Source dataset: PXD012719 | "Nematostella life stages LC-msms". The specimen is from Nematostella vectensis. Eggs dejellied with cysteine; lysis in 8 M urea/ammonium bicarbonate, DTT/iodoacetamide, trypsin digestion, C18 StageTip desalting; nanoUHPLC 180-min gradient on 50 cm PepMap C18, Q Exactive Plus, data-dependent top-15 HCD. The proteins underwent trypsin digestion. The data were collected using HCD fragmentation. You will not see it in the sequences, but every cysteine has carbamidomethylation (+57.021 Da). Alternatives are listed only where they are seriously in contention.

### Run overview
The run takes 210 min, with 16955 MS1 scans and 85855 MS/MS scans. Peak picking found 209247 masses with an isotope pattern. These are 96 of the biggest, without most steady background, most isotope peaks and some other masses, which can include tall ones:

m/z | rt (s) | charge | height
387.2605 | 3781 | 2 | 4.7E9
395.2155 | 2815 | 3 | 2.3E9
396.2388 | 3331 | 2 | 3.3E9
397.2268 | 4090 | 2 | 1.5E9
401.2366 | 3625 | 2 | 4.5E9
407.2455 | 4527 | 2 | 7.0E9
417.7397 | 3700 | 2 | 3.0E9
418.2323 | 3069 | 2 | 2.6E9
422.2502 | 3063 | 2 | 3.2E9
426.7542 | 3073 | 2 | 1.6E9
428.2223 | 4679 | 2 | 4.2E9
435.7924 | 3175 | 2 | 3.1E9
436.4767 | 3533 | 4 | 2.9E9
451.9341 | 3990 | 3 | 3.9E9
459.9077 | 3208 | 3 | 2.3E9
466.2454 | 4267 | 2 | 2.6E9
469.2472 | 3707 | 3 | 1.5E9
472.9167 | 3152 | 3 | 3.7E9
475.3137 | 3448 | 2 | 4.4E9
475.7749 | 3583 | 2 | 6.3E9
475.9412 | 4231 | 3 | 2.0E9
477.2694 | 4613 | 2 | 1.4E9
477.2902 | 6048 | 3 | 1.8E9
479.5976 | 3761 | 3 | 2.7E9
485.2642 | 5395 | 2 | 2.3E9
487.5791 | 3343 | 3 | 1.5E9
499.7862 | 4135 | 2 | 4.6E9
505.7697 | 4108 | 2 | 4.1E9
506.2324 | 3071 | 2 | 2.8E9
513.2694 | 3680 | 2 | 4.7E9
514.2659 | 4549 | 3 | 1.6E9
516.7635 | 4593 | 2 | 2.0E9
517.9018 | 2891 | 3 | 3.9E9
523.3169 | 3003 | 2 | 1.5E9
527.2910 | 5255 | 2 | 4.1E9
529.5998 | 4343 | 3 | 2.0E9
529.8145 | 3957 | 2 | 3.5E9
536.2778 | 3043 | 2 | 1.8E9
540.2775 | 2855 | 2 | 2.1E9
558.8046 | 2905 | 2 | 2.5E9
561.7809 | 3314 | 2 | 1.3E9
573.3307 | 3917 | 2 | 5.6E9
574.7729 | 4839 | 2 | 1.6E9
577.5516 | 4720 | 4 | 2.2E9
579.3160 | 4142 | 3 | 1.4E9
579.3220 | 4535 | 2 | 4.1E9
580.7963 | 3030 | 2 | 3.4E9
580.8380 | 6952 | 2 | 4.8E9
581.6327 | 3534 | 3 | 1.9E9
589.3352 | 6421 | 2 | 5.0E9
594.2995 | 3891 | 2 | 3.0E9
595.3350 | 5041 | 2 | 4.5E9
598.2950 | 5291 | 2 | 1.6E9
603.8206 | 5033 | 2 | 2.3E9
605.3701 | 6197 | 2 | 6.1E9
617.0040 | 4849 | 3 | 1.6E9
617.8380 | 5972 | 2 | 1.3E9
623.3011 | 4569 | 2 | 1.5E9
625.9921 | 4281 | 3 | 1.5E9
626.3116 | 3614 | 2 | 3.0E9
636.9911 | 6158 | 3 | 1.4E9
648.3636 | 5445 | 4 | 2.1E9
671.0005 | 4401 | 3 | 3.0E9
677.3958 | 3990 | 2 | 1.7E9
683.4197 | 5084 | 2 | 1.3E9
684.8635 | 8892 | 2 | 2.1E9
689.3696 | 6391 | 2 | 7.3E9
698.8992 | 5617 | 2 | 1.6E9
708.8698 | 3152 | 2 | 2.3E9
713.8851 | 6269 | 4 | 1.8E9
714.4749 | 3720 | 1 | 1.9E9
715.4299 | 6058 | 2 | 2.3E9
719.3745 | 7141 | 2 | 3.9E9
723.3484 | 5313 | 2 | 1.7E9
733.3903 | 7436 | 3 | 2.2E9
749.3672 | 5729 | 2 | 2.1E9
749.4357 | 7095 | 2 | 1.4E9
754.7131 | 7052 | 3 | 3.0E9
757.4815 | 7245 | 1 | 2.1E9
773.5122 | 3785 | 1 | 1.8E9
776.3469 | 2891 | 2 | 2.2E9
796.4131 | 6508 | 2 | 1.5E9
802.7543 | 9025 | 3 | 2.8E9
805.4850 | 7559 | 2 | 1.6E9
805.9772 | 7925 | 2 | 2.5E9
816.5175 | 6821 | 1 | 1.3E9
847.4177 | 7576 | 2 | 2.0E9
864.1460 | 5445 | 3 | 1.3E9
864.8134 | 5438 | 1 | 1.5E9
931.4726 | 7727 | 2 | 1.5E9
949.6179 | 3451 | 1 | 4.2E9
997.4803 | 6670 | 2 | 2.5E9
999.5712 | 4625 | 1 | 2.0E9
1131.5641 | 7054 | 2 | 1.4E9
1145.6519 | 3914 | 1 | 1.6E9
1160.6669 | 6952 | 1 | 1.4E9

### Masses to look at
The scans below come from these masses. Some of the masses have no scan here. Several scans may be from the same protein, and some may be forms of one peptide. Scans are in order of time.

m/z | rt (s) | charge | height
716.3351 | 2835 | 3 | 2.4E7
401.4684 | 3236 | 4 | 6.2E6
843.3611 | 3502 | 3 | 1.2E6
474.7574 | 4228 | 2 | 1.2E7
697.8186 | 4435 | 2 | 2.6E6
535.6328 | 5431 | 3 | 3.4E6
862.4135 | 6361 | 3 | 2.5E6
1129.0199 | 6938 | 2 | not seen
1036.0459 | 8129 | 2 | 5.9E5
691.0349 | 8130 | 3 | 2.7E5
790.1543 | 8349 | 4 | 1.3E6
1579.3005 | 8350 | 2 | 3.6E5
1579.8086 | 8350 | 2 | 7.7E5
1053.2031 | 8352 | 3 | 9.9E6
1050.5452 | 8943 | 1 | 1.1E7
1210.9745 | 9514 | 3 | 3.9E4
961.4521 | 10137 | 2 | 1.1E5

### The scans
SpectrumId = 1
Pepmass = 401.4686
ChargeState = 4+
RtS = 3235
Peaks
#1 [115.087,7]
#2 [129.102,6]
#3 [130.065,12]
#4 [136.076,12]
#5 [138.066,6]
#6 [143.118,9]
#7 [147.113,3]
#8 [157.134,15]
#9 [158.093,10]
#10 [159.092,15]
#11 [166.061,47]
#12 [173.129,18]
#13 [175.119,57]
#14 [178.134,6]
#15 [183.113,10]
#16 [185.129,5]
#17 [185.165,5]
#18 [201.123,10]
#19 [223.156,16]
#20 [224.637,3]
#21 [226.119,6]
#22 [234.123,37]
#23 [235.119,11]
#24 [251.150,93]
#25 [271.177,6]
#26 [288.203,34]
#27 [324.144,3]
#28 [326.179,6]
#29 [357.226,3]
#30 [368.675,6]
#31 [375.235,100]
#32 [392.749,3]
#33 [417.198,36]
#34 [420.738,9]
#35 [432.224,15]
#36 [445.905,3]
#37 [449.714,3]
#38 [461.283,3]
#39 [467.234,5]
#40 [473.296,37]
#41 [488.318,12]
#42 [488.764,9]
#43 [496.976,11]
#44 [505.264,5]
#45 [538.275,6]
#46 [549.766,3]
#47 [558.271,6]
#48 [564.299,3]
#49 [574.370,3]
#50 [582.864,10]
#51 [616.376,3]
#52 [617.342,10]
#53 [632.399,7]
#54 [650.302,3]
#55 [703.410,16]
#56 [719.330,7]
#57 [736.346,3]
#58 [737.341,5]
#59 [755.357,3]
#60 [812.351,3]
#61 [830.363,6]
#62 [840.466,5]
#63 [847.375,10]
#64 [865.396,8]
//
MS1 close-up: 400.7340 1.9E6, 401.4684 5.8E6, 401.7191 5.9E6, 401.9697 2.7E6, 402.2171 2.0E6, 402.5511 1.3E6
Interpreted peaks: y1-NH3 158.093; immonium W 159.092; int. IS-CO 173.129; y1 175.119; int. IS-H2O 183.113; int. IS 201.123; a2 223.156; int. PQ 226.119; int. HP 235.119; b2 251.150; y2-NH3 271.177; y2 288.203; int. WH 324.144; y3-H2O 357.226; y3 375.235; y7^2 420.738; y4 488.318; y8-NH3^2 505.264; b9^2 558.271; y9^2 564.299; y5 616.376; int. PQTWH 650.302; y6 703.410; int. PQTWHS 737.341; y7 840.466
Best match: IHPQTWHSQISLR (75%) / something else (25%)

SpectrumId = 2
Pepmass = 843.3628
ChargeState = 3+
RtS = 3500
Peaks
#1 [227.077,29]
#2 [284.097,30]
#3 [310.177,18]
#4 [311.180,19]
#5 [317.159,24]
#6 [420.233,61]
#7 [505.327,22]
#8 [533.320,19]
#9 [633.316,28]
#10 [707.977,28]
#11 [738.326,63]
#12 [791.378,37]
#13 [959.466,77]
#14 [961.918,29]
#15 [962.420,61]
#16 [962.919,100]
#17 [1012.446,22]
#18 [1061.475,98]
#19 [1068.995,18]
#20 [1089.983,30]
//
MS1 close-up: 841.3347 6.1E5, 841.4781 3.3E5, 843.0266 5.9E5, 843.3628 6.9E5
Interpreted peaks: no assignments
Best match: not identified

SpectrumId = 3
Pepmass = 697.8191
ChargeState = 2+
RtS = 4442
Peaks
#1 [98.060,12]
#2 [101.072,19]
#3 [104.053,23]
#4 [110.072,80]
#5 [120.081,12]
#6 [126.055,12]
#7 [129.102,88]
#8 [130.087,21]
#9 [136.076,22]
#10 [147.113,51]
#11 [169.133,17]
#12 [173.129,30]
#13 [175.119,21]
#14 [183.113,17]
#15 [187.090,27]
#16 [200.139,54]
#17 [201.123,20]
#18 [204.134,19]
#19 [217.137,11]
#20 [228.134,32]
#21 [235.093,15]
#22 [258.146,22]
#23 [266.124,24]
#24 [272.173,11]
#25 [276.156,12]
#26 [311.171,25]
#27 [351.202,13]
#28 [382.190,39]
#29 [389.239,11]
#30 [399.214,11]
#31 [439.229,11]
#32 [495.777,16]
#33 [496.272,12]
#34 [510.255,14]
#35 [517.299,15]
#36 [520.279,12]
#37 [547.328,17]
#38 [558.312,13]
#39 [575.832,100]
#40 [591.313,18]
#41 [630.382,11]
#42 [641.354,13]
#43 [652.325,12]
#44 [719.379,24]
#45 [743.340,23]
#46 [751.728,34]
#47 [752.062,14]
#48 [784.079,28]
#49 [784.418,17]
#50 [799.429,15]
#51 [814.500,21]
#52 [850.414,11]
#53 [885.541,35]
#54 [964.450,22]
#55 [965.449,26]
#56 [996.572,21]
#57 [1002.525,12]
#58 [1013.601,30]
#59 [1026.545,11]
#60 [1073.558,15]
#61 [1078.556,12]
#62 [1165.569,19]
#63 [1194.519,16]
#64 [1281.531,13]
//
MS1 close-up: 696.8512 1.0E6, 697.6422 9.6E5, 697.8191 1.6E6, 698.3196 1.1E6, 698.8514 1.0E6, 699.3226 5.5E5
Interpreted peaks: immonium Q 101.072; immonium M 104.053; y1-H2O 129.102; y1-NH3 130.087; y1 147.113; a2 173.129; b2-H2O 183.113; b2 201.123; y2-H2O 258.146; y2 276.156; y3 389.239; y4 520.279; y5 591.313; y6 719.379; y7 850.414; y8 964.450; y8 13C 965.449; y10 1194.519; y11 1281.531
Best match: LSDDNMQAMIEK (99%)
From: EF-hand domain-containing protein (NEMVEDRAFT_v1g160342, A7RM01)

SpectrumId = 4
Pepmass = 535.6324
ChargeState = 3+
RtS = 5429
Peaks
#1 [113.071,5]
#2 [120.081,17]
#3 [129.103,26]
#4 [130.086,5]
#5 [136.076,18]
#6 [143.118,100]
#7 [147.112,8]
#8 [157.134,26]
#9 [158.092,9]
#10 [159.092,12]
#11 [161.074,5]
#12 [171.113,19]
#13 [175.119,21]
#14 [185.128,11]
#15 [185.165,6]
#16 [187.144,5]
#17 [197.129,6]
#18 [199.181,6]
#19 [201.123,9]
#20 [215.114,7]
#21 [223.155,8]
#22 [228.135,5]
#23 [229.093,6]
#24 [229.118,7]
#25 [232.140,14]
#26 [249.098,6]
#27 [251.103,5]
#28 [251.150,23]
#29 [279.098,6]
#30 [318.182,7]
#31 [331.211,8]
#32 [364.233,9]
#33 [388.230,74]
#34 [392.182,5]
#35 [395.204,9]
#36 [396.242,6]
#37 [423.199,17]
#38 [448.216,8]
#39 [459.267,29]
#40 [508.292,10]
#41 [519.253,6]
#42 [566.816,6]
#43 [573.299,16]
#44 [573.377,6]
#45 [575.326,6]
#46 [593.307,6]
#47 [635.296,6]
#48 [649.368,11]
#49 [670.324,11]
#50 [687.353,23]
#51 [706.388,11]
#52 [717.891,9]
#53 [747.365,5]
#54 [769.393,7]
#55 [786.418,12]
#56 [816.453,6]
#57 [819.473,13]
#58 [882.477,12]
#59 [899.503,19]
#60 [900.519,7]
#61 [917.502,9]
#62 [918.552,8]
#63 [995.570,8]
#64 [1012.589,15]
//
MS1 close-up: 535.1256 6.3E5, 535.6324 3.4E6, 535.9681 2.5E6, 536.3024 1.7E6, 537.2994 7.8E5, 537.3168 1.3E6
Interpreted peaks: a2 143.118; y1-NH3 158.092; b2 171.113; y1 175.119; int. DI-CO 201.123; y2-NH3 215.114; int. IH-CO 223.155; b3 228.135; int. NN 229.093; int. DI 229.118; y2 232.140; int. IH 251.150; y3 331.211; int. IHL 364.233; y4 388.230; int. GDIH 423.199; y5 459.267; y11-NH3^2 566.816; y11^2 575.326; b6 593.307; y7-NH3 670.324; y7 687.353; b7 706.388; y14^2 717.891; y8-NH3 769.393; y8 786.418; b8 819.473; y9-NH3 882.477; y9 899.503; y10-NH3 995.570; y10 1012.589
Best match: GLGDIHLLVNNAGVGR (99%)
From: L-xylulose reductase (NEMVEDRAFT_v1g114632, A7SDX1)

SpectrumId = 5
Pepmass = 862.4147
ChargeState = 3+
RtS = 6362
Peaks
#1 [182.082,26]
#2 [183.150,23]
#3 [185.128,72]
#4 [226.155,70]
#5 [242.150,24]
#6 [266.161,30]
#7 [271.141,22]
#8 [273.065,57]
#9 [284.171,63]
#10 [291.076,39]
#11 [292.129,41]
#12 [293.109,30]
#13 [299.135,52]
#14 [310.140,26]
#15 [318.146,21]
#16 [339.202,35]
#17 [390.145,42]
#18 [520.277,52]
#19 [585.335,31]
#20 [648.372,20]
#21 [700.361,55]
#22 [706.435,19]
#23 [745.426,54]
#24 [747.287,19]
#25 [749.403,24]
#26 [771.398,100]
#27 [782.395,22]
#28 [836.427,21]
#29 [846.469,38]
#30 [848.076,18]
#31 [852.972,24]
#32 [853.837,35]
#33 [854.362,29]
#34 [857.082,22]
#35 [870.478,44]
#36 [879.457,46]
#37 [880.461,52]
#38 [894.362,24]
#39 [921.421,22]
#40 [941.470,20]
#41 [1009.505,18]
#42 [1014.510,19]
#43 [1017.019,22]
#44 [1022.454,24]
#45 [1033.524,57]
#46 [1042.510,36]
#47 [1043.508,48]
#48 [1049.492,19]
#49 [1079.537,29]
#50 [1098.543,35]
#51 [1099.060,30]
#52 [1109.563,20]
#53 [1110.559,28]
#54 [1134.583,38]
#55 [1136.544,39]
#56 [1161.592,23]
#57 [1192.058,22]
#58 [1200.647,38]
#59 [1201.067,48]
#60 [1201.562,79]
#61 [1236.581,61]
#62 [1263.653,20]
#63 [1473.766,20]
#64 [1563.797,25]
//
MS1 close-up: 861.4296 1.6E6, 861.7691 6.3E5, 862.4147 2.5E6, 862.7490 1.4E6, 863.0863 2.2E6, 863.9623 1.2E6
Interpreted peaks: y1 182.082; b2-H2O 273.065; b2 291.076; y2-H2O 292.129; y2-NH3 293.109; y2 310.140; int. PLQ 339.202; b3 390.145; y4 520.277; y5 648.372; y6 745.426; b6 747.287; y13^2 782.395; y7 846.469; b7 894.362; y17^2 1017.019; b8 1022.454; y18^2 1098.543; y9 1161.592; y13 1563.797
Best match: (carb)-SCVYGHFKPGFTWETPKPLQY (90%)
From: S-adenosylmethionine synthase (NEMVEDRAFT_v1g237177, A7SEP5)

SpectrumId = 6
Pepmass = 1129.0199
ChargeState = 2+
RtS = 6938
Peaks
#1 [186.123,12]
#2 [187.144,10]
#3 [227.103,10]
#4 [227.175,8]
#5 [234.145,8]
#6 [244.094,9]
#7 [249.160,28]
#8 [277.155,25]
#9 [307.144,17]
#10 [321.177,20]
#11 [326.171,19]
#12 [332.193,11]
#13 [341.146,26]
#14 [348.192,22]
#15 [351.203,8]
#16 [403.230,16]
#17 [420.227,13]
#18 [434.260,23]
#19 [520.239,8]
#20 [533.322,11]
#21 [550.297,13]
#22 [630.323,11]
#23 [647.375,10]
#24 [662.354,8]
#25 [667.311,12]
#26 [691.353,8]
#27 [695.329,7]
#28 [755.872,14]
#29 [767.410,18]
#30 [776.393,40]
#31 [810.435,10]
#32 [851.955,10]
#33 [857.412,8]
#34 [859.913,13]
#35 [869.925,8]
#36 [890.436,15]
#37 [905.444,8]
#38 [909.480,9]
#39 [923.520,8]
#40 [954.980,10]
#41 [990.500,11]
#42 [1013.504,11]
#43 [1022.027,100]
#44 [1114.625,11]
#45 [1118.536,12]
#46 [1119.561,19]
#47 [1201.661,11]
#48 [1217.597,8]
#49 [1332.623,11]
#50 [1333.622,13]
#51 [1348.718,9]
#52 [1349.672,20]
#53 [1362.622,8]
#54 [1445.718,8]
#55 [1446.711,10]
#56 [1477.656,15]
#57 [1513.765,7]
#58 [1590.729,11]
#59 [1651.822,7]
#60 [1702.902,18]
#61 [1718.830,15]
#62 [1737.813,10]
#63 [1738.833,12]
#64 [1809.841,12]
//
Interpreted peaks: a2 249.160; b2 277.155; y3 332.193; int. NPE 341.146; y4 403.230; b4 520.239; y5 550.297; int. PEFAGK 630.323; b5 667.311; y7 776.393; y8 890.436; y10 1118.536; y12 1362.622; y13 1477.656; y14 1590.729; y15 1737.813
Best match: YIQDFLDDEDINPEFAGKQ (99%)
From: Uncharacterized protein (NEMVEDRAFT_v1g248306, A7T065)

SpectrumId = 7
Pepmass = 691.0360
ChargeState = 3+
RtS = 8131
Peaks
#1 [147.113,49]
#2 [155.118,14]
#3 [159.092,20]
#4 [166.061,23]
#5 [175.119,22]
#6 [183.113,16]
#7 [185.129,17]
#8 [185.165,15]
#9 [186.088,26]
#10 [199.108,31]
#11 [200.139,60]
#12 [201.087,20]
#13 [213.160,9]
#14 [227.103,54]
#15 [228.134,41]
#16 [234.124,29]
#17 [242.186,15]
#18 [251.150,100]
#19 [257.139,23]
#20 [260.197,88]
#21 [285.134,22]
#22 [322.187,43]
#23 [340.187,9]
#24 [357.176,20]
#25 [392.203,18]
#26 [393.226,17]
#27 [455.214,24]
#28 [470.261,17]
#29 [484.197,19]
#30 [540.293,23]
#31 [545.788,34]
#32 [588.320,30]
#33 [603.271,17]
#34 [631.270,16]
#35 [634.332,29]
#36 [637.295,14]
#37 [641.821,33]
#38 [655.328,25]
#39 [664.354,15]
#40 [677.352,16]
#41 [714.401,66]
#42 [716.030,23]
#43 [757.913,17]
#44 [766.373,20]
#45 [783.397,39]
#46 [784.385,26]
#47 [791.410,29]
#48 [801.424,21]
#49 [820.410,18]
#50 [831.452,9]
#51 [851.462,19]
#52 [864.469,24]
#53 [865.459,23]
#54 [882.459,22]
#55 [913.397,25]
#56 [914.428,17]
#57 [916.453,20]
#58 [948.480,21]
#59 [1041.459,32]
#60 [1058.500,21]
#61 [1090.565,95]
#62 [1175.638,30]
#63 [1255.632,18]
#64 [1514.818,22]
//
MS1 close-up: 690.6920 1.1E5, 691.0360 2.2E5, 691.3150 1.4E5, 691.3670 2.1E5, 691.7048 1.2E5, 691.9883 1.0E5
Interpreted peaks: y1 147.113; a2 200.139; b2 228.134; b3 357.176; b4 470.261; y10^2 545.788; y6 664.354; b7-NH3 766.373; b7 783.397; y15^2 801.424; y8 864.469; b8 882.459; y10 1090.565
Best match: NLEIANQVVPESLMALAMK (99%)
From: ATP-dependent RNA helicase DDX42 (NEMVEDRAFT_v1g97621, A7RY08)

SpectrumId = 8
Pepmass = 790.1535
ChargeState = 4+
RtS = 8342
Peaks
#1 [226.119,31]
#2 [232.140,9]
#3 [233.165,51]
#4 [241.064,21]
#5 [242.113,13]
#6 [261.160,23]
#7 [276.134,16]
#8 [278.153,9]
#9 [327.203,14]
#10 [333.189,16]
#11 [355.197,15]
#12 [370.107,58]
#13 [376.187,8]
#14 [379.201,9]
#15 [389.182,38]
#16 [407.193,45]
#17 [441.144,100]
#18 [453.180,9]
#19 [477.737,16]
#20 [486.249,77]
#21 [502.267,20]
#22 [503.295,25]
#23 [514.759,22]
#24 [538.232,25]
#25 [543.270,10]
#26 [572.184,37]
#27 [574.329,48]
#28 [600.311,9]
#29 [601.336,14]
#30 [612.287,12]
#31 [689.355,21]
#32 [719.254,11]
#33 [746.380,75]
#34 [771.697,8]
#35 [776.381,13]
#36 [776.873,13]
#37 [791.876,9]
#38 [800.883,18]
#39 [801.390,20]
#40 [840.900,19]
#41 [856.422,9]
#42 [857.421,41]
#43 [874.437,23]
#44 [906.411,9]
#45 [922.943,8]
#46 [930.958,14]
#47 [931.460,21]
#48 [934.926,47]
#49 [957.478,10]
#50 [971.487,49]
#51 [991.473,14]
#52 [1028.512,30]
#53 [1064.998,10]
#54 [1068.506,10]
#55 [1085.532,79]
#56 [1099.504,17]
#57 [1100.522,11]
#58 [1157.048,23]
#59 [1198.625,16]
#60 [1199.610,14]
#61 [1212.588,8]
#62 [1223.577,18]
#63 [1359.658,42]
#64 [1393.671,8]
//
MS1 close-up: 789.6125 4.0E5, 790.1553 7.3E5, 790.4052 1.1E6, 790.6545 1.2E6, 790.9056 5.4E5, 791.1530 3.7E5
Interpreted peaks: int. QP 226.119; y2 232.140; a2 233.165; int. PSG 242.113; b2 261.160; int. VIGG 327.203; y3 333.189; int. PSGL 355.197; b3 376.187; y10-NH3^2 477.737; y10^2 486.249; int. PSGLF 502.267; y5 503.295; y11^2 514.759; y12^2 543.270; y6 574.329; int. PSGLFV 601.336; y7 689.355; y8 746.380; b14-H2O^2 791.876; b14^2 800.883; b14^2 13C 801.390; y9-H2O 856.422; b15^2 857.421; y9 874.437; b16^2 930.958; b16^2 13C 931.460; y10 971.487; y11 1028.512; y12-NH3 1068.506; y12 1085.532; y13 1198.625; b11 1359.658
Best match: FLDEDTIFHLQPSGLFVIGGPQGDAGLTGR (99%)
From: S-adenosylmethionine synthase (NEMVEDRAFT_v1g237177, A7SEP5)

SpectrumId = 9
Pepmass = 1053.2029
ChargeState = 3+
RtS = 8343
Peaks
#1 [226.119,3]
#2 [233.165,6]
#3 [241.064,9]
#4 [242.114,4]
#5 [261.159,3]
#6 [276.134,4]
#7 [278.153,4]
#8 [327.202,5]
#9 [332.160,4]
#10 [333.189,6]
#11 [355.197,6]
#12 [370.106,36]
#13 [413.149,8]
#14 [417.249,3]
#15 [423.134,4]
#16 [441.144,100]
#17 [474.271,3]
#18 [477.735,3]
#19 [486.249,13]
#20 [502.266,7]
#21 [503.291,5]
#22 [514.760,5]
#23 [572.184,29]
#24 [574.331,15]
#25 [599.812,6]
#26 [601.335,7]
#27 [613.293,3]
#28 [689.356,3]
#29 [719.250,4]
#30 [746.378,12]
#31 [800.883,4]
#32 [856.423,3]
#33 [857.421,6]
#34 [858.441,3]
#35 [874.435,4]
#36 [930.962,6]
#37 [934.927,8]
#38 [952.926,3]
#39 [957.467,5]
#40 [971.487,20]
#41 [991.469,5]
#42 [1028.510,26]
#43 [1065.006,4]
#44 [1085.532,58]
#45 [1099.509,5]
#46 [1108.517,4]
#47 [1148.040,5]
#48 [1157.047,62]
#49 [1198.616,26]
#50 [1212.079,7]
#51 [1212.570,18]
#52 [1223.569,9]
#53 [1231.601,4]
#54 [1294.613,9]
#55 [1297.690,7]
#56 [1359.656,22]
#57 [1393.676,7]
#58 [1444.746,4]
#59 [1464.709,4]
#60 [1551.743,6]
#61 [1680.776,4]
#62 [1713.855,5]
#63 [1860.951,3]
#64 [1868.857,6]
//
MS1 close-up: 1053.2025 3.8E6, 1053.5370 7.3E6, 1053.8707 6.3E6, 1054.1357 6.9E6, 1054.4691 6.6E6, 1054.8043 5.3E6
The same neutral mass as scan 8, at another charge and at about the same time. The peaks in common include that scan's y8, y9, y10, y10^2, y11, y11^2, y12 and y13.
Interpreted peaks: a2 233.165; int. PSG 242.114; b2 261.159; int. VIGG 327.202; y3 333.189; int. PSGL 355.197; int. GLFV 417.249; y10-NH3^2 477.735; y10^2 486.249; int. PSGLF 502.266; y5 503.291; y11^2 514.760; y6 574.331; y13^2 599.812; int. PSGLFV 601.335; y7 689.356; y8 746.378; b14^2 800.883; y9-H2O 856.423; b15^2 857.421; y9 874.435; b16^2 930.962; y10 971.487; y11 1028.510; y12 1085.532; y13 1198.616; b10 1231.601; y14 1297.690; b11 1359.656; y15 1444.746; b15 1713.855
Best match: FLDEDTIFHLQPSGLFVIGGPQGDAGLTGR (99%)
From: S-adenosylmethionine synthase (NEMVEDRAFT_v1g237177, A7SEP5)

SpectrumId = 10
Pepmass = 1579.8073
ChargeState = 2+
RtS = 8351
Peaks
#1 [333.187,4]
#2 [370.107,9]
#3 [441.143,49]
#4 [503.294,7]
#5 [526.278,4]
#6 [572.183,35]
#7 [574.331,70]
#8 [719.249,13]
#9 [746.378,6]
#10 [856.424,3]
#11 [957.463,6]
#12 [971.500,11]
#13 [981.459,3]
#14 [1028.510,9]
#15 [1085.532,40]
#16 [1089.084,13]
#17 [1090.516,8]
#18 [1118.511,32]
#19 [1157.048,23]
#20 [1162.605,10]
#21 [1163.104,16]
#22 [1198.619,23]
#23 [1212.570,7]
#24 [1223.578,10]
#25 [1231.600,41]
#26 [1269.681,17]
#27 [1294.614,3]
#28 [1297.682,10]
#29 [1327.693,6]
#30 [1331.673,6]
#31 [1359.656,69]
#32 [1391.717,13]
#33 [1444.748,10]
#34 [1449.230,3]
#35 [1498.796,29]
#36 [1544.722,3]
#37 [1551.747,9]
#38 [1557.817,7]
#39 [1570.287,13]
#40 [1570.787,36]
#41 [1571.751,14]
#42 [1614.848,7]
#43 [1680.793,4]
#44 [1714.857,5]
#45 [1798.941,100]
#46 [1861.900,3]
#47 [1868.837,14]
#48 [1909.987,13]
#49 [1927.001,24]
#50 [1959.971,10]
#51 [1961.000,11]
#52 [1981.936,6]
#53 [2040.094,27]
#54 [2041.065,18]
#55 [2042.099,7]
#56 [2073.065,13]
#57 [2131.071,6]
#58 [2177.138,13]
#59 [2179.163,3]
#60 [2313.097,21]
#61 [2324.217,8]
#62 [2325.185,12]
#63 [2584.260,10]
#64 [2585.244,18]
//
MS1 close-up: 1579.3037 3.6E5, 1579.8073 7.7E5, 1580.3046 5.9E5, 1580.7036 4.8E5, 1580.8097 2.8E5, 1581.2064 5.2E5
Interpreted peaks: y3 333.187; y5 503.294; int. FHLQ 526.278; y6 574.331; y8 746.378; y9-H2O 856.424; y10 971.500; b8 981.459; y11 1028.510; y12 1085.532; y22^2 1089.084; a9 1090.516; b9 1118.511; y23^2 1162.605; y23^2 13C 1163.104; y13 1198.619; b10 1231.600; y25^2 1269.681; y14 1297.682; b11 1359.656; y27^2 1391.717; y15 1444.748; y28^2 1449.230; y16 1557.817; prec-H2O^2 1570.287; prec-NH3^2 1570.787; y17 1614.848; y19 1798.941; y20-NH3 1909.987; y20 1927.001; b17 1959.971; y21 2040.094; b18 2073.065; y22 2177.138; y23 2324.217; b24 2584.260; b24 13C 2585.244
Best match: FLDEDTIFHLQPSGLFVIGGPQGDAGLTGR at M+1 (99%)
From: S-adenosylmethionine synthase (NEMVEDRAFT_v1g237177, A7SEP5)

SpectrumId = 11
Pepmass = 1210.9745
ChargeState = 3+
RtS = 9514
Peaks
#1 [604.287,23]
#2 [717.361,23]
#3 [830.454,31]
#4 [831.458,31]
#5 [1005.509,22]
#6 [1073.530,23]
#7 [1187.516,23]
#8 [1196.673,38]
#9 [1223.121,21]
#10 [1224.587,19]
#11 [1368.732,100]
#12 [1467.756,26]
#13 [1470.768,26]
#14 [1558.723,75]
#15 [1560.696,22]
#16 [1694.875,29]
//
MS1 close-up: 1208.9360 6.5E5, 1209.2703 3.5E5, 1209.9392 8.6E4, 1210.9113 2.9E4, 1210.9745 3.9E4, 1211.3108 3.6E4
Interpreted peaks: y5 604.287; y6 717.361; y7 830.454; y7 13C 831.458; y11 1196.673; y13 1368.732; b15 1694.875
Best match: TAAFLWPALVHIMDQPELQVGDGPIVLICAPTR at M+2 (55%) / TAAFLWPALVHIMDQPELQ(deam)VGDGPIVLICAPTR at M+1 (5%) / something else (40%)
From: ATP-dependent RNA helicase DDX42 (NEMVEDRAFT_v1g97621, A7RY08), if the peptide is right

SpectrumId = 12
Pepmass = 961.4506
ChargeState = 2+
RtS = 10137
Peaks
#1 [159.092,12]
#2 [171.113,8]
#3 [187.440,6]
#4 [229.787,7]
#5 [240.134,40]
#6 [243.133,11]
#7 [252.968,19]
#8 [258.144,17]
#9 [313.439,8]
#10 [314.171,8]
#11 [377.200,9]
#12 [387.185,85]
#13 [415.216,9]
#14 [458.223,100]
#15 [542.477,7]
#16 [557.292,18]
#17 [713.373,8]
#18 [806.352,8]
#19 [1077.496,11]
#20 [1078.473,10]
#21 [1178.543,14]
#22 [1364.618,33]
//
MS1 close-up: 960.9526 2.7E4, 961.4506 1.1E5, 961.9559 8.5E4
Interpreted peaks: no assignments
Best match: no peptide assigned

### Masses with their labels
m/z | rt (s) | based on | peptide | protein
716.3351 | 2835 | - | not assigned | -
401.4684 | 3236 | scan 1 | IHPQTWHSQISLR (uncertain) | -
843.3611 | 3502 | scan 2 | not assigned | -
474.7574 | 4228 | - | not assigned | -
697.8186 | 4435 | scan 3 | LSDDNMQAMIEK | EF-hand domain-containing protein (A7RM01)
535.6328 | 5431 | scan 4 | GLGDIHLLVNNAGVGR | L-xylulose reductase (A7SDX1)
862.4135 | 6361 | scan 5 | (carb)-SCVYGHFKPGFTWETPKPLQY | S-adenosylmethionine synthase (A7SEP5)
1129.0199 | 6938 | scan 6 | YIQDFLDDEDINPEFAGKQ | Uncharacterized protein (A7T065)
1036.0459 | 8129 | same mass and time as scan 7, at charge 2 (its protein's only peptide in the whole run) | NLEIANQVVPESLMALAMK | ATP-dependent RNA helicase DDX42 (A7RY08) (rests on one peptide)
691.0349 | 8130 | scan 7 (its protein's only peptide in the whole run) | NLEIANQVVPESLMALAMK | ATP-dependent RNA helicase DDX42 (A7RY08) (rests on one peptide)
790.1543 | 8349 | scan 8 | FLDEDTIFHLQPSGLFVIGGPQGDAGLTGR | S-adenosylmethionine synthase (A7SEP5)
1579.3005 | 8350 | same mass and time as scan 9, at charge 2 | FLDEDTIFHLQPSGLFVIGGPQGDAGLTGR | S-adenosylmethionine synthase (A7SEP5)
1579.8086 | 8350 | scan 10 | FLDEDTIFHLQPSGLFVIGGPQGDAGLTGR at M+1 | S-adenosylmethionine synthase (A7SEP5)
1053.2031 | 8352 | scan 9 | FLDEDTIFHLQPSGLFVIGGPQGDAGLTGR | S-adenosylmethionine synthase (A7SEP5)
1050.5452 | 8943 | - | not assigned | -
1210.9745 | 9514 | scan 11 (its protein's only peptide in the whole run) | TAAFLWPALVHIMDQPELQVGDGPIVLICAPTR at M+2 (uncertain) | ATP-dependent RNA helicase DDX42 (A7RY08), if the peptide is right (rests on one peptide)
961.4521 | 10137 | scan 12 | not assigned | -

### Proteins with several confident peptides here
- Scans 5, 8, 9 and 10: 2 peptides of S-adenosylmethionine synthase (NEMVEDRAFT_v1g237177, A7SEP5). These scans cover residues 248-277 and 387-407 of its 407 residues.